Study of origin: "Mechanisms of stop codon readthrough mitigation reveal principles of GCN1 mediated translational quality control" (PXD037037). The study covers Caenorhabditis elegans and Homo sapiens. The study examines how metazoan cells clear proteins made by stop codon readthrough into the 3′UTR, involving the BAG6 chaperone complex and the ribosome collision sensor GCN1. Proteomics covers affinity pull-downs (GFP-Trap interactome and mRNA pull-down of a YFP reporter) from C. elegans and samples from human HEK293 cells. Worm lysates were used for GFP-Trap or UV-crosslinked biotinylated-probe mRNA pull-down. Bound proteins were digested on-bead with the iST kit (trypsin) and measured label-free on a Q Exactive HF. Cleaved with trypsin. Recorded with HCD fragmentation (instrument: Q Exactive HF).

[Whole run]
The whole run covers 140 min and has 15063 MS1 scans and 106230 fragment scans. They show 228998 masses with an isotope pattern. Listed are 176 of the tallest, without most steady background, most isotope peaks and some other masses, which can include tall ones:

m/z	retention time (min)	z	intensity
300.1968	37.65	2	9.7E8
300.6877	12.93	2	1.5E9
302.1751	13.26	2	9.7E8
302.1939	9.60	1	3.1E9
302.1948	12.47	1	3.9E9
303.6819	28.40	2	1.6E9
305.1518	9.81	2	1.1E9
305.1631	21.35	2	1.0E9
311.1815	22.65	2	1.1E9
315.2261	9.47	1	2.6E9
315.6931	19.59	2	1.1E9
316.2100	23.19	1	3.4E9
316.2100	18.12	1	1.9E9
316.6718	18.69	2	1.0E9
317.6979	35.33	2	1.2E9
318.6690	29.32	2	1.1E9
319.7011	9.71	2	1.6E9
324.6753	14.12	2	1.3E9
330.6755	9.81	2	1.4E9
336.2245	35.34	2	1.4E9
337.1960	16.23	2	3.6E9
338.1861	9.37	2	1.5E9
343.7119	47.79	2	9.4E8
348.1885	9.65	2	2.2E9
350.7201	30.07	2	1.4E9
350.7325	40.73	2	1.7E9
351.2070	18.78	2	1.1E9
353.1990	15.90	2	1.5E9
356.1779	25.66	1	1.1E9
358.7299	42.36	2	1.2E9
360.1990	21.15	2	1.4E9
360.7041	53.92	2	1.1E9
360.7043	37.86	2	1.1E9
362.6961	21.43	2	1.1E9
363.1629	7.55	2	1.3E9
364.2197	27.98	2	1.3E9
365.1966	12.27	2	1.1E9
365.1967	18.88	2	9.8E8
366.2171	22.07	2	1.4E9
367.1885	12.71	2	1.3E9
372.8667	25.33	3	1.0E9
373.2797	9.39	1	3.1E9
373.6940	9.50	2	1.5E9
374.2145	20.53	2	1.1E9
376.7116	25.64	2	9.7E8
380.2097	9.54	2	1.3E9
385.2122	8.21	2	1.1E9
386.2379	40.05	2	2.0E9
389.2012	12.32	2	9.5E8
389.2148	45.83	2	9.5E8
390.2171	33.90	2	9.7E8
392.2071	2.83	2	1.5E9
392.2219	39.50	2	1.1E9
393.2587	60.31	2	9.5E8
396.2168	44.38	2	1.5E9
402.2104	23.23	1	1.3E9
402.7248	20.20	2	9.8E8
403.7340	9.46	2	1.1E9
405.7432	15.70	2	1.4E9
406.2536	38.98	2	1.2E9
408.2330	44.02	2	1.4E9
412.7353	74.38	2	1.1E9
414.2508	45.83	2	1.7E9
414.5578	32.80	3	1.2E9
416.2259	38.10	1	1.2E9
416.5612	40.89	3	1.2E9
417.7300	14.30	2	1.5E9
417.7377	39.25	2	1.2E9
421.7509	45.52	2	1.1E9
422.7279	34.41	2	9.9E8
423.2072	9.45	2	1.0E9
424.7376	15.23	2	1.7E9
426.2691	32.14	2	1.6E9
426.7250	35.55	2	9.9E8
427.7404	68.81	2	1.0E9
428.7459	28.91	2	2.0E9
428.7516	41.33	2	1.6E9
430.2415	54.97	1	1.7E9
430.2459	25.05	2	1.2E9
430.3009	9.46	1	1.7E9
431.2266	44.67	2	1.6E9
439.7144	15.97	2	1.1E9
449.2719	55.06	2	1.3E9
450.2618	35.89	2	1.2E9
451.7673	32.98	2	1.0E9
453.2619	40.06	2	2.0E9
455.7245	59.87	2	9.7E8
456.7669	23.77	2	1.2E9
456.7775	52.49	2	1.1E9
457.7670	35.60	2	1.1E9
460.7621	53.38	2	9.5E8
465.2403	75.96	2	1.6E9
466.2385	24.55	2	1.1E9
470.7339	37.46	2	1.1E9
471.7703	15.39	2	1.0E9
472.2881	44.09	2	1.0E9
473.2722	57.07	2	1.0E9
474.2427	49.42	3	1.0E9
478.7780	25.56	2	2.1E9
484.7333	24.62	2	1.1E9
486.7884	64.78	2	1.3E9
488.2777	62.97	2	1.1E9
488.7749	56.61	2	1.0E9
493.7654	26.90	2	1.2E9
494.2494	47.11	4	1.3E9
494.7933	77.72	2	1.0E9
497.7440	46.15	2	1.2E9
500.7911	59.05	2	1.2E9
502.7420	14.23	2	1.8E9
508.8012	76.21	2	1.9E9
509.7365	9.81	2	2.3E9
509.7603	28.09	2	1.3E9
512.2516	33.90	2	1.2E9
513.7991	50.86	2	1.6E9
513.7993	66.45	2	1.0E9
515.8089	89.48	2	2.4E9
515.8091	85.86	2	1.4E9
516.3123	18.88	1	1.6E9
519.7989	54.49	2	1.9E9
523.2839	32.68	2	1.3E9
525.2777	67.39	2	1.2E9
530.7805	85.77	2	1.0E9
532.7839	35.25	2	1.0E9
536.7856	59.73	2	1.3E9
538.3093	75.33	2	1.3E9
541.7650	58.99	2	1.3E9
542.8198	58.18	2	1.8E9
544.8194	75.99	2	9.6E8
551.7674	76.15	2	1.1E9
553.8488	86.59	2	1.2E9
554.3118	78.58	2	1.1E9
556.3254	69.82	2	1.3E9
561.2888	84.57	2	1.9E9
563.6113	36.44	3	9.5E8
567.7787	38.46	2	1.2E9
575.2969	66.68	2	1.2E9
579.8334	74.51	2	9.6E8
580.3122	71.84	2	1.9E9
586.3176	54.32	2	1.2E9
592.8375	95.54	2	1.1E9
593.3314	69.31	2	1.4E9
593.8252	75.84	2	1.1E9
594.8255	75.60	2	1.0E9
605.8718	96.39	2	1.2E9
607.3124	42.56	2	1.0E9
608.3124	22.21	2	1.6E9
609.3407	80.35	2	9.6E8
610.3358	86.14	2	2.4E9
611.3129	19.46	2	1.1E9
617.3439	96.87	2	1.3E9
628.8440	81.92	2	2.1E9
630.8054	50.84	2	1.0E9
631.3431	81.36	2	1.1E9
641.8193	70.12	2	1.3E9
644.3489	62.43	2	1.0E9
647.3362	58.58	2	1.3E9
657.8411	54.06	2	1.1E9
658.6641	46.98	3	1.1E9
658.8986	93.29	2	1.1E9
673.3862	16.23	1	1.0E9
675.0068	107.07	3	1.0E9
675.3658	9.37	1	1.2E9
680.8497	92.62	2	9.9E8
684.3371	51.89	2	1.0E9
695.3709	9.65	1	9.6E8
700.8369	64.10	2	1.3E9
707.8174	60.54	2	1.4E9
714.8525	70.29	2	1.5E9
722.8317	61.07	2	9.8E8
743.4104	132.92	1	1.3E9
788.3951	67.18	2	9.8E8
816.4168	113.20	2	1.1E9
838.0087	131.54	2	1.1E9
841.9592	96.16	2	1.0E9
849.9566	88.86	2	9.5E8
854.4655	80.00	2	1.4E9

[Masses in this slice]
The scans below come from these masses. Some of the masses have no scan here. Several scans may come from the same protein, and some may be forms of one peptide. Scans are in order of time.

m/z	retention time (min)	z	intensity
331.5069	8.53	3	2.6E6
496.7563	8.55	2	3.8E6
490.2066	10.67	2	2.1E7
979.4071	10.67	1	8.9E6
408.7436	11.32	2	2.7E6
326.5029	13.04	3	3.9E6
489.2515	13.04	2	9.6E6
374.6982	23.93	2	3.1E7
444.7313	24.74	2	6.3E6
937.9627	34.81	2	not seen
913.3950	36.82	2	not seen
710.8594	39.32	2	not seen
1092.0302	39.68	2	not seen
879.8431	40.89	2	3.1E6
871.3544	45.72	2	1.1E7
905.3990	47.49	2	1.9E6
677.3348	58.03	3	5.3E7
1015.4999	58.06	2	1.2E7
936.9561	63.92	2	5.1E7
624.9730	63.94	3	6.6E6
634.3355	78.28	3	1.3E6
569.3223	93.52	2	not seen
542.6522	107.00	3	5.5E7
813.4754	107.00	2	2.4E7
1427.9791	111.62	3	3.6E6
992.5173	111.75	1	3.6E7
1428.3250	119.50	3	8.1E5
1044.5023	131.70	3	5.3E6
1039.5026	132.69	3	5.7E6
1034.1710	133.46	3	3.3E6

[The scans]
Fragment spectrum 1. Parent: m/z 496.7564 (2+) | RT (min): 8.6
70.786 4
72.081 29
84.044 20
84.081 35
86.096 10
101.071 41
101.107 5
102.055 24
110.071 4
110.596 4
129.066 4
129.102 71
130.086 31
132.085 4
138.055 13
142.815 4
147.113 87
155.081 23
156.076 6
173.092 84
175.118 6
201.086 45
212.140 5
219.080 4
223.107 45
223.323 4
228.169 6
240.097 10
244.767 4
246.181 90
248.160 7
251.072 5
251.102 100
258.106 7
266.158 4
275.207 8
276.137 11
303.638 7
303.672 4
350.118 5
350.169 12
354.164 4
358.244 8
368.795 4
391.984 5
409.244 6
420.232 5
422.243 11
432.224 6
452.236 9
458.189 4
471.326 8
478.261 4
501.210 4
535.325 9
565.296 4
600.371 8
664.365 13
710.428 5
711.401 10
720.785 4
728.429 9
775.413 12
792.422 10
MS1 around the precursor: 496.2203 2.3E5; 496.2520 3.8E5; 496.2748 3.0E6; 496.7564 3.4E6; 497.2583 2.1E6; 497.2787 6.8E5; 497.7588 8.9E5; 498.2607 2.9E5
Call: AEQEIM[Oxidation]KK
Estimated probability: 99%
Not ruled out: none
Protein: Insulin-like growth factor 2 mRNA-binding protein 1 (IGF2BP1, Q9NZI8, Homo sapiens)
Interpreted peaks:
y1: 147.113
a2: 173.092
y1-H2O: 129.102
b2: 201.086
imm Q: 101.071
imm K-NH3: 84.081
y1-NH3: 130.086
imm E: 102.055
imm E-H2O: 84.044
y5: 664.365
y3: 422.243
y6: 792.422
imm L/I: 86.096
y4: 535.325
y7-H2O^2: 452.236
y6-CH4SO: 728.429
y3-CH4SO: 358.244
y2: 275.207
y5-CH4SO: 600.371
y4-CH4SO: 471.326
imm K: 101.107
b4: 458.189

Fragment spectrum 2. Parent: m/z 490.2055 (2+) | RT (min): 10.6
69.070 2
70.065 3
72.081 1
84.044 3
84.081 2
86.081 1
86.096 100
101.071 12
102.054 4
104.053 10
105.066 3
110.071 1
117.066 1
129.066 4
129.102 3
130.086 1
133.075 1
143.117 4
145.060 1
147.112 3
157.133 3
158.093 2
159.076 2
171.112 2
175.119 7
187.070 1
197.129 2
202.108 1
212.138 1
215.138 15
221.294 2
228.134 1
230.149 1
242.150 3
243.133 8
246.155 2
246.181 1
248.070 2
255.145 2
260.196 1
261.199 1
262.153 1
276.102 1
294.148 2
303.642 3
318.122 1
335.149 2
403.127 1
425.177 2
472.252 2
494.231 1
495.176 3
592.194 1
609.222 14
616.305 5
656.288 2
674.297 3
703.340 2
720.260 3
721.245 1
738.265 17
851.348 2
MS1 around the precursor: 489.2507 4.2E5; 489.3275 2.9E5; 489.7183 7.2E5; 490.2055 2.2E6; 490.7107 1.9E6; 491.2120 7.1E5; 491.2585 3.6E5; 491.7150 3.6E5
Call: GAIENC[Carbamidomethyl]C[Carbamidomethyl]R
Estimated probability: 99%
Not ruled out: none
Protein: Insulin-like growth factor 2 mRNA-binding protein 1 (IGF2BP1, Q9NZI8, Homo sapiens)
Interpreted peaks:
imm L/I: 86.096
y5: 738.265
int(IE-CO): 215.138
y4: 609.222
a2: 101.071
int(IE): 243.133
y1: 175.119
b2: 129.066
imm E: 102.054
b3: 242.150
y3: 495.176
imm E-H2O: 84.044
y5-H2O: 720.260
y2: 335.149
y6: 851.348
y1-NH3: 158.093
y2-NH3: 318.122
y4-NH3: 592.194
y5-NH3: 721.245

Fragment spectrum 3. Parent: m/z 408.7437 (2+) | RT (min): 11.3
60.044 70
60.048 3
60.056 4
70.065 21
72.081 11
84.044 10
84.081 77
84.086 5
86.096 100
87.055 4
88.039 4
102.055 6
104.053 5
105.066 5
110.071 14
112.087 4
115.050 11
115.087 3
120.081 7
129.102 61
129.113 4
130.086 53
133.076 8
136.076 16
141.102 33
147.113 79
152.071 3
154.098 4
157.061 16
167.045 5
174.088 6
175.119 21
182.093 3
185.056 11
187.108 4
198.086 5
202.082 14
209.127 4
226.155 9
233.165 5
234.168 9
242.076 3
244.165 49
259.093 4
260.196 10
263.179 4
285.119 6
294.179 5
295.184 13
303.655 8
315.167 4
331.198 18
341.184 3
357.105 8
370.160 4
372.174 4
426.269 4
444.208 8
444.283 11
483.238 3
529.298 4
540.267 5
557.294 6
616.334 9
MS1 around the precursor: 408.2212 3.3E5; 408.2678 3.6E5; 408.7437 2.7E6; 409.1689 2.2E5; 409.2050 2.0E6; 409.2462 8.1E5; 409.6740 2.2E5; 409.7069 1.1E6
Call: NSIELLK
Estimated probability: 45%
Not ruled out: NSLEILK (45%)
Protein: SLIT and NTRK-like protein 6 (SLITRK6, Q9H5Y7, Homo sapiens)
Interpreted peaks for the first candidate:
imm L/I: 86.096
y1: 147.113
imm K-NH3: 84.081
imm S: 60.044
y1-H2O: 129.102
y1-NH3: 130.086
b2: 202.082
b2-NH3: 185.056
y2: 260.196
imm E-H2O: 84.044
b4: 444.208
b5: 557.294
imm E: 102.055
a2: 174.088
b5-NH3: 540.267
b3: 315.167
a1: 87.055
a5: 529.298

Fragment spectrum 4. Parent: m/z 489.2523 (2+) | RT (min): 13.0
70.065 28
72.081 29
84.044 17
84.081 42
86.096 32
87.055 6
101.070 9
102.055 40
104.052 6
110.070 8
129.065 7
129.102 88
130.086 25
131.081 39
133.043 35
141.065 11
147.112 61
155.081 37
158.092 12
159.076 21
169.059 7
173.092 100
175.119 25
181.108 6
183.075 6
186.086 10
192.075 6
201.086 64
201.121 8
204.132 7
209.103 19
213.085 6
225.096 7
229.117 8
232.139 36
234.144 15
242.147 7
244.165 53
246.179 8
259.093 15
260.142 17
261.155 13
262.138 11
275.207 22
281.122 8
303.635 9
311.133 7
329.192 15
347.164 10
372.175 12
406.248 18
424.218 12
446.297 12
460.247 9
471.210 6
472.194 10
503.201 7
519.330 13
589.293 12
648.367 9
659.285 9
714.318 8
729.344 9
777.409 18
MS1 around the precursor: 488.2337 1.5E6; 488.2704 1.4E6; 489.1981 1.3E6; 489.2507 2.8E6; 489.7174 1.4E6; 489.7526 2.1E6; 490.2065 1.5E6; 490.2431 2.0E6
Call: AEEEIMKK
Estimated probability: 85%
Not ruled out: none
Interpreted peaks:
a2: 173.092
y1-H2O: 129.102
b2: 201.086
y1: 147.112
imm K-NH3: 84.081
imm E: 102.055
imm L/I: 86.096
y1-NH3: 130.086
y2: 275.207
y6: 777.409
y3: 406.248
imm E-H2O: 84.044
y4: 519.330
int(EEI): 372.175
y5: 648.367
imm M: 104.052
b2-H2O: 183.075

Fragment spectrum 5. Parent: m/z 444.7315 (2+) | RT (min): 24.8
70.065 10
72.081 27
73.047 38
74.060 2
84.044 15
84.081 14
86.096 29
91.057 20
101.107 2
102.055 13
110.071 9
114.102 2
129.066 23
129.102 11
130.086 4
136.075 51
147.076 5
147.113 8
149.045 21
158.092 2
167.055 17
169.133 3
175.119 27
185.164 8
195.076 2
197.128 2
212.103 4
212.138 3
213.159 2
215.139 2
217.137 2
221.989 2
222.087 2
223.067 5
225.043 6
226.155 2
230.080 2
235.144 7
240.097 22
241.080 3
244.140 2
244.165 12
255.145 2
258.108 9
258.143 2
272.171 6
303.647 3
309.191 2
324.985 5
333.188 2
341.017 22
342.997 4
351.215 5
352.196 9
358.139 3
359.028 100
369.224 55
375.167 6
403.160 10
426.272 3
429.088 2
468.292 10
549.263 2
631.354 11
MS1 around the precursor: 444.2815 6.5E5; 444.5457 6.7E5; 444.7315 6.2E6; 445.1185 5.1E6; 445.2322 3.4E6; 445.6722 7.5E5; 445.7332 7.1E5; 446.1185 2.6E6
Call: EQYVPPR
Estimated probability: 99%
Not ruled out: none
Protein: La-related protein 4 (LARP4, Q71RC2, Homo sapiens)
Interpreted peaks:
y3: 369.224
imm Y: 136.075
y1: 175.119
imm V: 72.081
b2-H2O: 240.097
imm E-H2O: 84.044
a1: 102.055
y5: 631.354
imm P: 70.065
y4: 468.292
b3-H2O: 403.160
b2: 258.108
y3-NH3: 352.196
y2: 272.171
y3-H2O: 351.215
b2-NH3: 241.080
y2-NH3: 255.145
y1-NH3: 158.092

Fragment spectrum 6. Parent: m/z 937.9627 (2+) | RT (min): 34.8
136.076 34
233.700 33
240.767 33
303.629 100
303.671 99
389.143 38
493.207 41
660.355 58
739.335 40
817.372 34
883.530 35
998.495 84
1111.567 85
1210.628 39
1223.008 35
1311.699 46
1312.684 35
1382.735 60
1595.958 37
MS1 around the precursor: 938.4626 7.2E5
Call: ASGNYATVISHNPETK[Carboxymethyl]K
Estimated probability: 35%
Not ruled out: none
Protein: Large ribosomal subunit protein uL2 (RPL8, P62917, Homo sapiens), if the peptide is right
Interpreted peaks:
y9: 1111.567
y8: 998.495
y12: 1382.735
y5: 660.355
y11: 1311.699
b5: 493.207
imm Y: 136.076

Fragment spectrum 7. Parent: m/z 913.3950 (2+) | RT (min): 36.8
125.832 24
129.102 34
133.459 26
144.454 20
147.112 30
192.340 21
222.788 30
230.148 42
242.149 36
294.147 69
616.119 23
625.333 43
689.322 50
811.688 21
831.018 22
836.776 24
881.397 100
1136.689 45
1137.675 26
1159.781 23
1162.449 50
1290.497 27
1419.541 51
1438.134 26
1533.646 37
Call: GAIEN[Deamidated]C[Carbamidomethyl]C[Carbamidomethyl]RAEQEIM[Oxidation]K
Estimated probability: 65%
Not ruled out: GAIENC[Carbamidomethyl]C[Carbamidomethyl]RAEQ[Deamidated]EIM[Oxidation]K (5%)
Protein: Insulin-like growth factor 2 mRNA-binding protein 1 (IGF2BP1, Q9NZI8, Homo sapiens), if the peptide is right
Interpreted peaks for the first candidate:
y2: 294.147
b12: 1419.541
b10: 1162.449
y2-CH4SO: 230.148
b3: 242.149
y1-H2O: 129.102
y1: 147.112
b11: 1290.497

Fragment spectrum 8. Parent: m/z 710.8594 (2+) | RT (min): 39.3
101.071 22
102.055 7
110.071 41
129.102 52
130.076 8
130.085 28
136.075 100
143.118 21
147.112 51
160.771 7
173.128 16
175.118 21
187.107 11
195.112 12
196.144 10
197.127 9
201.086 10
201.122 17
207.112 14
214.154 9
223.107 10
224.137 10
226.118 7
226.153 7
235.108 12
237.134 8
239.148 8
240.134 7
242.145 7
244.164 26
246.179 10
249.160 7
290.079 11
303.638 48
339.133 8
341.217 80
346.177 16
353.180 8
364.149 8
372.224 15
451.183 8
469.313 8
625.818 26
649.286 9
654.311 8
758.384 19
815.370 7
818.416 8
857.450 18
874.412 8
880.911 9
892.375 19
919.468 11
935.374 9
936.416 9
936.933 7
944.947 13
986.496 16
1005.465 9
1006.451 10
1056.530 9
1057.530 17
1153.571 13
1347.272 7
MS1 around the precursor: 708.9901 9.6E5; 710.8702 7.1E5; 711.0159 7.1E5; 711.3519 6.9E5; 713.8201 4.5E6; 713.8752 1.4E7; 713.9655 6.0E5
Call: LSYAEVC[Carbamidomethyl]Q[Deamidated]KPPK
Estimated probability: 99%
Not ruled out: none
Protein: La-related protein 4 (LARP4, Q71RC2, Homo sapiens)
Interpreted peaks:
imm Y: 136.075
y3: 341.217
y1-H2O: 129.102
y1: 147.112
y1-NH3: 130.085
y2: 244.164
y6: 758.384
y7: 857.450
b2: 201.122
y9: 1057.530
y8: 986.496
a2: 173.128
b3-H2O: 346.177
int(YA-CO): 207.112
int(PP): 195.112
int(YA): 235.108
int(C[Carbamidomethyl]Q[Deamidated]): 290.079
int(AE): 201.086
b8-NH3: 935.374
y4: 469.313
int(SYAE): 451.183
y11^2: 654.311
int(YAE): 364.149
imm E: 102.055
y2-H2O: 226.153

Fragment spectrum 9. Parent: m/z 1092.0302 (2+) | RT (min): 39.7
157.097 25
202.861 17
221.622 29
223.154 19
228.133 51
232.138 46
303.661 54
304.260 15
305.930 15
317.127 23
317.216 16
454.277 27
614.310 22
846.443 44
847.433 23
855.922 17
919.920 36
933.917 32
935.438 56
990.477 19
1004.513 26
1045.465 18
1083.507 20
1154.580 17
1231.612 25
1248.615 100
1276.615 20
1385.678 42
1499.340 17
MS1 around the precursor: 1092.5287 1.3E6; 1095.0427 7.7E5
Call: GVAMNPVEHPFGGGNHQHIGK
Estimated probability: 90%
Not ruled out: none
Protein: Large ribosomal subunit protein uL2 (RPL8, P62917, Homo sapiens)
Interpreted peaks:
y12: 1248.615
b9: 935.438
b3: 228.133
y13: 1385.678
b18^2: 933.917
y4: 454.277
y10: 1004.513
b2: 157.097
y12-NH3: 1231.612
int(AMN): 317.127
precursor-NH3^2: 1083.507
b19^2: 990.477
y16^2: 855.922
y3: 317.216

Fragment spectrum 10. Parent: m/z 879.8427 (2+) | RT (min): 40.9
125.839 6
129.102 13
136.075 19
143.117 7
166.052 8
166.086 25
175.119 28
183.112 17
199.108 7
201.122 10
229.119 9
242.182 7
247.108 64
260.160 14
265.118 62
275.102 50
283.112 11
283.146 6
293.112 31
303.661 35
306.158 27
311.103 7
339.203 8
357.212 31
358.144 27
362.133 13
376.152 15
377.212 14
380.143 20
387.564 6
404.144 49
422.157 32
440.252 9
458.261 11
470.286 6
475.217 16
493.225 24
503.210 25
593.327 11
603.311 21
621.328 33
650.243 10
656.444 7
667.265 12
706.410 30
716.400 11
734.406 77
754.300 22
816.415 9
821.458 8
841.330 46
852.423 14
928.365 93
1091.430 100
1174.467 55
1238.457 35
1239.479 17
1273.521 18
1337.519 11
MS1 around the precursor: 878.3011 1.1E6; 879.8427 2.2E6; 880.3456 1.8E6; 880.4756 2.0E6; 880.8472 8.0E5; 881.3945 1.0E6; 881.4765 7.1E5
Call: not identified

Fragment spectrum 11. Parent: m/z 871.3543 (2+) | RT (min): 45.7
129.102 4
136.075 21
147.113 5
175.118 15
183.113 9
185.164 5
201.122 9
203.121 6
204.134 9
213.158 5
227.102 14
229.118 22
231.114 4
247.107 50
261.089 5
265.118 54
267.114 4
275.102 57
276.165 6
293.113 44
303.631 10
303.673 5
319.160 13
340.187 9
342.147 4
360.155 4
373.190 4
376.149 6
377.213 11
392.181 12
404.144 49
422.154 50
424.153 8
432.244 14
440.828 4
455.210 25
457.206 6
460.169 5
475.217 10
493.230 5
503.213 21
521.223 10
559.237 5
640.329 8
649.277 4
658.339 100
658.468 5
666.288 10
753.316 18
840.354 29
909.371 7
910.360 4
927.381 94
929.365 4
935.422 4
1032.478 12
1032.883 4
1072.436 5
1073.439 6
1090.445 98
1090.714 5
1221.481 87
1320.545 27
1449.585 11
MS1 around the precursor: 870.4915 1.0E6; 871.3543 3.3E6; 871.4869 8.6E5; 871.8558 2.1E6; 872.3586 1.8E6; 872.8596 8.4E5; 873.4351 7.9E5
Call: EYEVMYSSSC[Carbamidomethyl]ETTR
Estimated probability: 99%
Not ruled out: none
Protein: La-related protein 4 (LARP4, Q71RC2, Homo sapiens)
Interpreted peaks:
y9: 1090.445
y8: 927.381
y10: 1221.481
b2-H2O: 275.102
a2: 265.118
b3: 422.154
b3-H2O: 404.144
b2: 293.113
y7: 840.354
y11: 1320.545
int(EV): 229.118
imm Y: 136.075
b4-H2O: 503.213
y6: 753.316
y1: 175.118
int(YEV): 392.181
y12: 1449.585
y3: 377.213
y5: 666.288
b4: 521.223
int(EV-CO): 201.122
y8-H2O: 909.371
int(VM-CO): 203.121
y9-H2O+i: 1073.439
y2: 276.165
a4: 493.230
y9-H2O: 1072.436
int(EVM): 360.155
int(EVM-H2O): 342.147
y8-NH3: 910.360
int(VM): 231.114

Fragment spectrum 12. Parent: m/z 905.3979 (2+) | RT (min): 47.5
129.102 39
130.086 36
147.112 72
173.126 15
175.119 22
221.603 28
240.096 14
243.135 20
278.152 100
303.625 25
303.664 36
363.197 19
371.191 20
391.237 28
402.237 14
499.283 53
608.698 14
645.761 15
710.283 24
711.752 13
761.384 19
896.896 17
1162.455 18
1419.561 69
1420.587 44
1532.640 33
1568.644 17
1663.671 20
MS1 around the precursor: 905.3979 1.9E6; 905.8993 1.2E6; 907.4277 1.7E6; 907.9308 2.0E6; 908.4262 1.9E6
Call: GAIEN[Deamidated]C[Carbamidomethyl]C[Carbamidomethyl]RAEQEIMK
Estimated probability: 80%
Not ruled out: none
Protein: Insulin-like growth factor 2 mRNA-binding protein 1 (IGF2BP1, Q9NZI8, Homo sapiens), if the peptide is right
Interpreted peaks:
y2: 278.152
y1: 147.112
b12: 1419.561
y1-H2O: 129.102
y1-NH3: 130.086
b13: 1532.640
y3: 391.237
b12^2: 710.283
int(IE): 243.135
b4: 371.191
b14: 1663.671
b10: 1162.455
y12: 1568.644
b11^2: 645.761

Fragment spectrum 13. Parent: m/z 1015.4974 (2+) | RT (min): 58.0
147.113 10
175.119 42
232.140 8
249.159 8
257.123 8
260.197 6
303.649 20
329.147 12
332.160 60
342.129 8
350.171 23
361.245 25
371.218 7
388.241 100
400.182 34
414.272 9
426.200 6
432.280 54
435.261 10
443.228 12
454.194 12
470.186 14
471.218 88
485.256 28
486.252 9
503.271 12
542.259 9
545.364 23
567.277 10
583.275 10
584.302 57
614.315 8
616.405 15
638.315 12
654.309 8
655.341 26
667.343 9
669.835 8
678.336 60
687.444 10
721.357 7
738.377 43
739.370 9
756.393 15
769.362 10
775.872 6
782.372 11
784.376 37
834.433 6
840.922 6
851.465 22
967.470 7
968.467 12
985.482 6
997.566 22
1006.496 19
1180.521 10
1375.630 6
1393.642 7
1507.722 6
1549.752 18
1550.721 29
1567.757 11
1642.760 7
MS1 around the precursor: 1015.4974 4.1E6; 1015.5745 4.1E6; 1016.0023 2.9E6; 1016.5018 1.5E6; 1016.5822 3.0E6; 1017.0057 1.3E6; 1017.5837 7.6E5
Call: VSYIPDEQIAQGPEN[Deamidated]GRR
Estimated probability: 90%
Not ruled out: none
Protein: Insulin-like growth factor 2 mRNA-binding protein 1 (IGF2BP1, Q9NZI8, Homo sapiens)
Interpreted peaks:
y3: 388.241
y12^2: 678.336
b3-H2O: 332.160
y1: 175.119
y14^2: 784.376
y14-NH3: 1550.721
y4-H2O: 485.256
b3: 350.171
precursor-H2O^2: 1006.496
y14-H2O: 1549.752
int(PDEQ): 470.186
y9-NH3: 968.467
y4: 503.271
y14: 1567.757
int(PDEQI): 583.275
y7-NH3: 769.362
int(PDEQIA): 654.309
int(AQG): 257.123
int(PDE): 342.129
b15: 1642.760
y9-H2O: 967.470
y3-NH3: 371.218
y9: 985.482
y15^2: 840.922
y14-NH3^2: 775.872

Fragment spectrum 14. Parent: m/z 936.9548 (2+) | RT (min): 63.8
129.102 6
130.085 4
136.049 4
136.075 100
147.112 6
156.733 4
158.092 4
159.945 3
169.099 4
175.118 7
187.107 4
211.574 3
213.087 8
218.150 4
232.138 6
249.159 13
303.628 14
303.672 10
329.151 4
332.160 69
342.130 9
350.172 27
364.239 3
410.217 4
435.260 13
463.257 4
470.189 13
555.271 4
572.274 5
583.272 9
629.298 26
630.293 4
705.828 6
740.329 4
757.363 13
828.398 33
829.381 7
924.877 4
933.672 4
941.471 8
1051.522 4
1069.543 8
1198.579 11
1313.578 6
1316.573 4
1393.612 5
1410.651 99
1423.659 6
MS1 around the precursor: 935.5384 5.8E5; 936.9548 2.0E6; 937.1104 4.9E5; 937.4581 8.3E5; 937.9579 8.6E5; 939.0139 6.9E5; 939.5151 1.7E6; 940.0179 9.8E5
Compared with scan 13, the neutral mass is about 157.09 Da lighter. Recurring here: scan 13's b3 and y1. Shifted by that mass, divided by the ion's charge: scan 13's y9 to 828.398 (y8 here), y14 to 1410.651 (y13 here), y14^2 to 705.828 (y13^2 here).
Call: VSYIPDEQIAQGPENGR
Estimated probability: 99%
Not ruled out: none
Protein: Insulin-like growth factor 2 mRNA-binding protein 1 (IGF2BP1, Q9NZI8, Homo sapiens)
Interpreted peaks:
imm Y: 136.075
y13: 1410.651
b3-H2O: 332.160
y8: 828.398
b3: 350.172
y6: 629.298
y7: 757.363
int(PDEQ): 470.189
a4: 435.260
y11: 1198.579
int(PDEQI): 583.272
int(PDE): 342.130
y9: 941.471
int(PD): 213.087
y10: 1069.543
y1: 175.118
y13^2: 705.828
y2: 232.138
y5: 572.274
y13-NH3: 1393.612
y7-NH3: 740.329
b4: 463.257
y1-NH3: 158.092
y3-NH3: 329.151
y10-H2O: 1051.522
b2-H2O: 169.099
b2: 187.107

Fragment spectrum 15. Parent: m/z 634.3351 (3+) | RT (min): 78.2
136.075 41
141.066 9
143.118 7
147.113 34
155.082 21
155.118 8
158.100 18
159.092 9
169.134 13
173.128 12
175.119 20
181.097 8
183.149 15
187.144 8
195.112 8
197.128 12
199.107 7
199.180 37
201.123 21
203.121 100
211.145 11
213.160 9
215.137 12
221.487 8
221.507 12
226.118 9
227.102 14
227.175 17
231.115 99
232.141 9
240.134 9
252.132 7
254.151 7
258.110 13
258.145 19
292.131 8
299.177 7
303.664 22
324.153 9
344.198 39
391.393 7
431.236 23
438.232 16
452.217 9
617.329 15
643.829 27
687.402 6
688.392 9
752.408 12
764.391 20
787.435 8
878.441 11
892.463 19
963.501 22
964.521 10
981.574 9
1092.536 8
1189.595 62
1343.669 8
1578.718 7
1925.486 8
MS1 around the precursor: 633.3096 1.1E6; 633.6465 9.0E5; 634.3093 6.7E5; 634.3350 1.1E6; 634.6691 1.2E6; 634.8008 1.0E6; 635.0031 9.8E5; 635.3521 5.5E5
Call: MVIITGPPEAQFK[Carboxymethyl]AQGR
Estimated probability: 75%
Not ruled out: none
Protein: Insulin-like growth factor 2 mRNA-binding protein 1 (IGF2BP1, Q9NZI8, Homo sapiens) (or a close relative), if the peptide is right
Interpreted peaks:
a2: 203.121
b2: 231.115
y10: 1189.595
b3: 344.198
int(II-CO): 199.180
y11^2: 643.829
y4: 431.236
y8: 963.501
int(GP): 155.082
y1: 175.119
y7: 892.463
int(K[Carboxymethyl]A): 258.145
int(II): 227.175
y5: 617.329
int(PE): 227.102
int(IT-H2O): 197.128
int(IT): 215.137
int(PPE): 324.153
y2: 232.141
int(VI): 213.160
int(IT-CO): 187.144
int(PP): 195.112
y9: 1092.536
y12: 1343.669
int(PE-CO): 199.107
int(GPP): 252.132

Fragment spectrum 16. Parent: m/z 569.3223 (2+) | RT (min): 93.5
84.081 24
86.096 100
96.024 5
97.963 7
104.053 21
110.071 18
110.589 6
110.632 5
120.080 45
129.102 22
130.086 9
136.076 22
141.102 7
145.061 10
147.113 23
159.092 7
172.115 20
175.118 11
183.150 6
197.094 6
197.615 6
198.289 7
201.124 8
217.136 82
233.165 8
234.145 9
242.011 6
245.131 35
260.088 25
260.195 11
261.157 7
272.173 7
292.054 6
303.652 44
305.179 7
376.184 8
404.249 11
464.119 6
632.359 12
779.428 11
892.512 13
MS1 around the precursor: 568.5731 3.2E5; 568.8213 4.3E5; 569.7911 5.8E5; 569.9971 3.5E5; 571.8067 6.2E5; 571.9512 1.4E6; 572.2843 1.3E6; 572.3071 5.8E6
Call: MLLFVEVASK as its M+1 isotope
Estimated probability: 99%
Not ruled out: none
Protein: a variant or close relative of La-related protein 4 (LARP4, Q71RC2, Homo sapiens)
Interpreted peaks:
imm L/I: 86.096
a2: 217.136
imm F: 120.080
b2: 245.131
imm K-NH3: 84.081
y1: 147.113
y1-H2O: 129.102
imm M: 104.053
y8: 892.512
y6: 632.359
y4: 404.249
y7: 779.428
y1-NH3: 130.086
y2: 234.145
int(FVE): 376.184
int(LF-CO): 233.165
int(LF): 261.157
y3: 305.179

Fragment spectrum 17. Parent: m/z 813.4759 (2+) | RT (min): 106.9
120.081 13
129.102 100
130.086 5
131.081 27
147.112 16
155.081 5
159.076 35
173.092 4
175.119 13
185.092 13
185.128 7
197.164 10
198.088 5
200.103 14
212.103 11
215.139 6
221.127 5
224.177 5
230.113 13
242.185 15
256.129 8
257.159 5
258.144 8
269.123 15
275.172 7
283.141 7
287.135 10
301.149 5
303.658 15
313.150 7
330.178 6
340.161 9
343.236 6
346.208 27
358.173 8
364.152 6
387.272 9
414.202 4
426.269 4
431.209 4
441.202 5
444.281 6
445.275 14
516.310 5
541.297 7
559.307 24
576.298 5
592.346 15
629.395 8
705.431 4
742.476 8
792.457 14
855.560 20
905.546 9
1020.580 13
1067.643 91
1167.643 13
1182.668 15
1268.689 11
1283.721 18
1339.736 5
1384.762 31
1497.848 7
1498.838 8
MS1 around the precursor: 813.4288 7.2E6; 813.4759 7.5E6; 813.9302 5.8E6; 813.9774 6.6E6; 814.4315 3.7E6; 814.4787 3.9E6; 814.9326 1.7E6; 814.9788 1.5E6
Call: KLTTDPDLILEVLR
Estimated probability: 99%
Not ruled out: none
Protein: La-related protein 4 (LARP4, Q71RC2, Homo sapiens)
Interpreted peaks:
y9: 1067.643
y12: 1384.762
b5: 559.307
y7: 855.560
y11: 1283.721
b2: 242.185
y10: 1182.668
y1: 175.119
y3: 387.272
y5: 629.395
y6: 742.476
y13: 1497.848
b5-H2O: 541.297
b3: 343.236
b4: 444.281
y4: 516.310
b2-H2O: 224.177
b4-H2O: 426.269
int(LTTD): 431.209
Another precursor seems to contribute: SAAGATFDLSLFVAQK/2 at m/z 813.43, with y1 147.112, b2 159.076, b3 230.113, y2 275.172, b4 287.135, y3 346.208, b5 358.173, y4 445.275, y5 592.346, y6 705.431, y7 792.457, y8 905.546, y10 1167.643, y11 1268.689

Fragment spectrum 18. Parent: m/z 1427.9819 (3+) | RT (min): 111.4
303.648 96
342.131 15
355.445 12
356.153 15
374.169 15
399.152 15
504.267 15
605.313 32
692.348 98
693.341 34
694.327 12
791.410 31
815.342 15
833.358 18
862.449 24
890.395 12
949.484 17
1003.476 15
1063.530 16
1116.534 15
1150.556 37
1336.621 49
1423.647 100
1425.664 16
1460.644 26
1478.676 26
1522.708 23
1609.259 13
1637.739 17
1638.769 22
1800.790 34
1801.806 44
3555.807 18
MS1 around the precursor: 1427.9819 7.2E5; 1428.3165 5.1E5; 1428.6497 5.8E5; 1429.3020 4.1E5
Call: NTTGIEESTDGM[Oxidation]ILGPEDLSYQIYDVSGESNSAVSTEDLK as its M+1 isotope
Estimated probability: 85%
Not ruled out: none
Protein: La-related protein 4 (LARP4, Q71RC2, Homo sapiens)
Interpreted peaks:
y14: 1423.647
y6: 692.348
y13: 1336.621
y17+i: 1801.806
y11: 1150.556
y17: 1800.790
y5: 605.313
y7: 791.410
b14-H2O: 1460.644
b14: 1478.676
y8: 862.449
y15: 1522.708
y16: 1637.739
y9: 949.484
y10: 1063.530
y4: 504.267
int(GPED): 399.152
b8-NH3: 815.342
int(PED): 342.131
b4: 374.169
b4-H2O: 356.153

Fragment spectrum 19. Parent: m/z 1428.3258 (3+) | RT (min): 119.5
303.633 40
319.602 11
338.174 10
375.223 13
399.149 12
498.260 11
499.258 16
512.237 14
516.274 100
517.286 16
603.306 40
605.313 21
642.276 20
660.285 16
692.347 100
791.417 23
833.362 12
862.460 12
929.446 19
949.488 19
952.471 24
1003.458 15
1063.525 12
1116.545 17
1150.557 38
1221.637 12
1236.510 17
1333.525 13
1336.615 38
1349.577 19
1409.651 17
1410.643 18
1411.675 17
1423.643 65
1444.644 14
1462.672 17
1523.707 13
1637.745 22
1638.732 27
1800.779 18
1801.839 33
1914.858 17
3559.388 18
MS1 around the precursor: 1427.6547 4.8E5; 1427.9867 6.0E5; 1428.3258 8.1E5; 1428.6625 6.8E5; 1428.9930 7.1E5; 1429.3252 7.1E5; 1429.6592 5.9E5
Call: NTTGIEESTDGMILGP[Oxidation]EDLSYQIYDVSGESNSAVSTEDLK as its M+2 isotope
Estimated probability: 90%
Not ruled out: none
Protein: La-related protein 4 (LARP4, Q71RC2, Homo sapiens)
Interpreted peaks:
y6: 692.347
y14: 1423.643
y11: 1150.557
y13: 1336.615
y7: 791.417
y16: 1637.745
y5: 605.313
y9: 949.488
b13: 1349.577
y17: 1800.779
b12: 1236.510
b14: 1462.672
b14-H2O: 1444.644
y3: 375.223
y8: 862.460
y10: 1063.525

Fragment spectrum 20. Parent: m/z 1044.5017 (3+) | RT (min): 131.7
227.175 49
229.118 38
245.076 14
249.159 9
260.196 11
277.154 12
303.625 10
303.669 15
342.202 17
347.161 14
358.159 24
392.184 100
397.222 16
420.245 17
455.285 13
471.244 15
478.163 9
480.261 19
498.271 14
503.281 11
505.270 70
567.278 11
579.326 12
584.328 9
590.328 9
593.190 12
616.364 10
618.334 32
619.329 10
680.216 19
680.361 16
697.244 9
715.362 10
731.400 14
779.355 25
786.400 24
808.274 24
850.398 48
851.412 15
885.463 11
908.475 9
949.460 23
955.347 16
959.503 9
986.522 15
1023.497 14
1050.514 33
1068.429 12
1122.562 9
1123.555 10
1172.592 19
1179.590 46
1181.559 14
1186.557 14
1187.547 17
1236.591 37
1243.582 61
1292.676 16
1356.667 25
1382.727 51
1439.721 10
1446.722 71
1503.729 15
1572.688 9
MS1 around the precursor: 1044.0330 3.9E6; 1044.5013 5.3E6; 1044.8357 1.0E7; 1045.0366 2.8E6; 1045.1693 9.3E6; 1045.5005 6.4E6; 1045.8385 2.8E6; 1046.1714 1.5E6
Call: DLYLISQM[Oxidation]DSDQFIPIWTVANM[Oxidation]EEIK
Estimated probability: 90%
Not ruled out: none
Protein: La-related protein 4 (LARP4, Q71RC2, Homo sapiens)
Interpreted peaks:
b3: 392.184
y12: 1446.722
b4: 505.270
y12-CH4SO: 1382.727
y7: 850.398
b2: 229.118
y10: 1236.591
y9: 1050.514
y6: 779.355
y7-CH4SO: 786.400
y8: 949.460
y10-CH4SO: 1172.592
int(PIW): 397.222
int(PIWT): 498.271
y8-CH4SO: 885.463
y2: 260.196
y6-CH4SO: 715.362
int(SQM[Oxidation]D): 478.163
b13: 1572.688

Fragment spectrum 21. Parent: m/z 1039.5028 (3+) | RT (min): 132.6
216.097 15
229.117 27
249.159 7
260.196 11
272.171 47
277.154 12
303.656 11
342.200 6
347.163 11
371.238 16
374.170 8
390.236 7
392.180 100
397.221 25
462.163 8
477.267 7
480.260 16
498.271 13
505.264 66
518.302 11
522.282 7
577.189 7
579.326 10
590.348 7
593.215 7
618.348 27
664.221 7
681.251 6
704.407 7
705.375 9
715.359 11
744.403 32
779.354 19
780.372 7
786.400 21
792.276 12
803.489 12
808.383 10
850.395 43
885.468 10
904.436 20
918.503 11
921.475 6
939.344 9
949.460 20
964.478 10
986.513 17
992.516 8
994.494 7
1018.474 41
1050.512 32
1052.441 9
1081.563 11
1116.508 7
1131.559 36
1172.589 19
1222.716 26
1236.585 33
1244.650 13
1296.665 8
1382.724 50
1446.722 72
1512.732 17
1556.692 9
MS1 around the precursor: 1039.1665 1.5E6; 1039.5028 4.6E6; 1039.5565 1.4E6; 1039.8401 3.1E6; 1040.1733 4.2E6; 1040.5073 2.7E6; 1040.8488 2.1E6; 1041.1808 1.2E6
Call: DLYLISQMDSDQFIPIWTVANM[Oxidation]EEIK as its M+1 isotope
Estimated probability: 99%
Not ruled out: none
Protein: La-related protein 4 (LARP4, Q71RC2, Homo sapiens)
Interpreted peaks:
b3: 392.180
y12: 1446.722
b4: 505.264
y12-CH4SO: 1382.724
y7: 850.395
y10: 1236.585
y9: 1050.512
b2: 229.117
b5: 618.348
int(PIW): 397.221
y7-CH4SO: 786.400
y8: 949.460
y6: 779.354
y10-CH4SO: 1172.589
y9-CH4SO: 986.513
int(SQ): 216.097
int(PIWT): 498.271
int(LY): 277.154
y12-NH3^2: 715.359
y2: 260.196
y8-CH4SO: 885.468
b8: 964.478
b13: 1556.692
b6: 705.375
int(SQMD): 462.163
b3-H2O: 374.170
int(LY-CO): 249.159
a4: 477.267
int(LYL): 390.236
a5: 590.348

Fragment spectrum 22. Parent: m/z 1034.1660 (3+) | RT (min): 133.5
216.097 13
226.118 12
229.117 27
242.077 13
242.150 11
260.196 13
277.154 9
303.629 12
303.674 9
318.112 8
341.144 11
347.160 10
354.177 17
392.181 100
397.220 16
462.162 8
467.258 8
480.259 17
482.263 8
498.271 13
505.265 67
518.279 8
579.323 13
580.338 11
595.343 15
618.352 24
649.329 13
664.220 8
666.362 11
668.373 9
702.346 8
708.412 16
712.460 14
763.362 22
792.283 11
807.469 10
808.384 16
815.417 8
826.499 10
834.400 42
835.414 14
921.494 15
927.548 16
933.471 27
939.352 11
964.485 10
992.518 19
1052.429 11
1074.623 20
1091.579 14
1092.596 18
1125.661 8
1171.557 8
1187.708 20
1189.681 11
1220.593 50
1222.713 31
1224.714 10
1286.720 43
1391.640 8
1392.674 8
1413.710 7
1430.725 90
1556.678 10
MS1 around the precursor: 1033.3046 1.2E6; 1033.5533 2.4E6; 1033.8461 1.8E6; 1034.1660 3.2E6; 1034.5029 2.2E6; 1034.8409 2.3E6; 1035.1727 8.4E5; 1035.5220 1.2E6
Call: DLYLISQMDSDQFIPIWTVANMEEIK as its M+1 isotope
Estimated probability: 80%
Not ruled out: DLYLISQMDSDQ[Deamidated]FIPIWTVANMEEIK (20%)
Protein: La-related protein 4 (LARP4, Q71RC2, Homo sapiens)
Interpreted peaks for the first candidate:
b3: 392.181
y12: 1430.725
b4: 505.265
y10: 1220.593
y7: 834.400
y8: 933.471
b2: 229.117
b5: 618.352
y6: 763.362
int(PIW): 397.220
int(SQ): 216.097
y5: 649.329
y2: 260.196
int(PIWT): 498.271
b8: 964.485
b13: 1556.678
int(PIWTVA): 668.373
int(LY): 277.154
y4: 518.279
int(SQMD): 462.162
b7-H2O: 815.417
y12-NH3: 1413.710

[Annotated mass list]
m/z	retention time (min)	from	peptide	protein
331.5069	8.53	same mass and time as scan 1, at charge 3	AEQEIM[Oxidation]KK	IGF2BP1
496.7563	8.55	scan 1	AEQEIM[Oxidation]KK	IGF2BP1
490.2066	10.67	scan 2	GAIENC[Carbamidomethyl]C[Carbamidomethyl]R	IGF2BP1
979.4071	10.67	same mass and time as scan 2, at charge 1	GAIENC[Carbamidomethyl]C[Carbamidomethyl]R	IGF2BP1
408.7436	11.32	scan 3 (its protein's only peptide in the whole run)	NSIELLK (I or L uncertain)	SLITRK6 (rests on one peptide)
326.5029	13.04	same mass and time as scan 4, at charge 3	AEEEIMKK	-
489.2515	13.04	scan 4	AEEEIMKK	-
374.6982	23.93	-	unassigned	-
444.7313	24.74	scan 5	EQYVPPR	LARP4
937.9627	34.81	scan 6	ASGNYATVISHNPETK[Carboxymethyl]K (only a guess)	RPL8, if the peptide is right
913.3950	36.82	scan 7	GAIEN[Deamidated]C[Carbamidomethyl]C[Carbamidomethyl]RAEQEIM[Oxidation]K (uncertain)	IGF2BP1, if the peptide is right
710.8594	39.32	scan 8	LSYAEVC[Carbamidomethyl]Q[Deamidated]KPPK	LARP4
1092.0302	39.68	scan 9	GVAMNPVEHPFGGGNHQHIGK	RPL8
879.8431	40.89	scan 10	unassigned	-
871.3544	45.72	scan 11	EYEVMYSSSC[Carbamidomethyl]ETTR	LARP4
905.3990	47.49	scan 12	GAIEN[Deamidated]C[Carbamidomethyl]C[Carbamidomethyl]RAEQEIMK (uncertain)	IGF2BP1, if the peptide is right
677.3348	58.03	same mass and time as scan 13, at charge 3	VSYIPDEQIAQGPEN[Deamidated]GRR	IGF2BP1
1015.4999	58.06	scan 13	VSYIPDEQIAQGPEN[Deamidated]GRR	IGF2BP1
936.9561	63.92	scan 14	VSYIPDEQIAQGPENGR	IGF2BP1
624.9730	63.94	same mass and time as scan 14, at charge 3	VSYIPDEQIAQGPENGR	IGF2BP1
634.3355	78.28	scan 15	MVIITGPPEAQFK[Carboxymethyl]AQGR (uncertain)	IGF2BP1 (or a close relative), if the peptide is right
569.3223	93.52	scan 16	MLLFVEVASK as its M+1 isotope	a variant or close relative of LARP4
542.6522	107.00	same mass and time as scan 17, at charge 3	KLTTDPDLILEVLR	LARP4
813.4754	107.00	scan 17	KLTTDPDLILEVLR	LARP4
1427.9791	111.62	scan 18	NTTGIEESTDGM[Oxidation]ILGPEDLSYQIYDVSGESNSAVSTEDLK as its M+1 isotope	LARP4
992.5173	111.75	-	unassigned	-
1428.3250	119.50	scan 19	NTTGIEESTDGMILGP[Oxidation]EDLSYQIYDVSGESNSAVSTEDLK as its M+2 isotope	LARP4
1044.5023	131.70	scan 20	DLYLISQM[Oxidation]DSDQFIPIWTVANM[Oxidation]EEIK	LARP4
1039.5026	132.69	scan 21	DLYLISQMDSDQFIPIWTVANM[Oxidation]EEIK as its M+1 isotope	LARP4
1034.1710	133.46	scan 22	DLYLISQMDSDQFIPIWTVANMEEIK as its M+1 isotope (uncertain)	LARP4

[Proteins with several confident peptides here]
- Scans 1, 2, 13 and 14: 4 peptides of Insulin-like growth factor 2 mRNA-binding protein 1 (IGF2BP1, Q9NZI8, Homo sapiens). These scans cover residues 151-168 and 331-346 of its 577 residues. Scans 7, 12 and 15 may belong here too.
- Scans 5, 8, 11, 16, 17, 18, 19, 20, 21 and 22: 7 peptides of La-related protein 4 (LARP4, Q71RC2, Homo sapiens) or of its close relatives.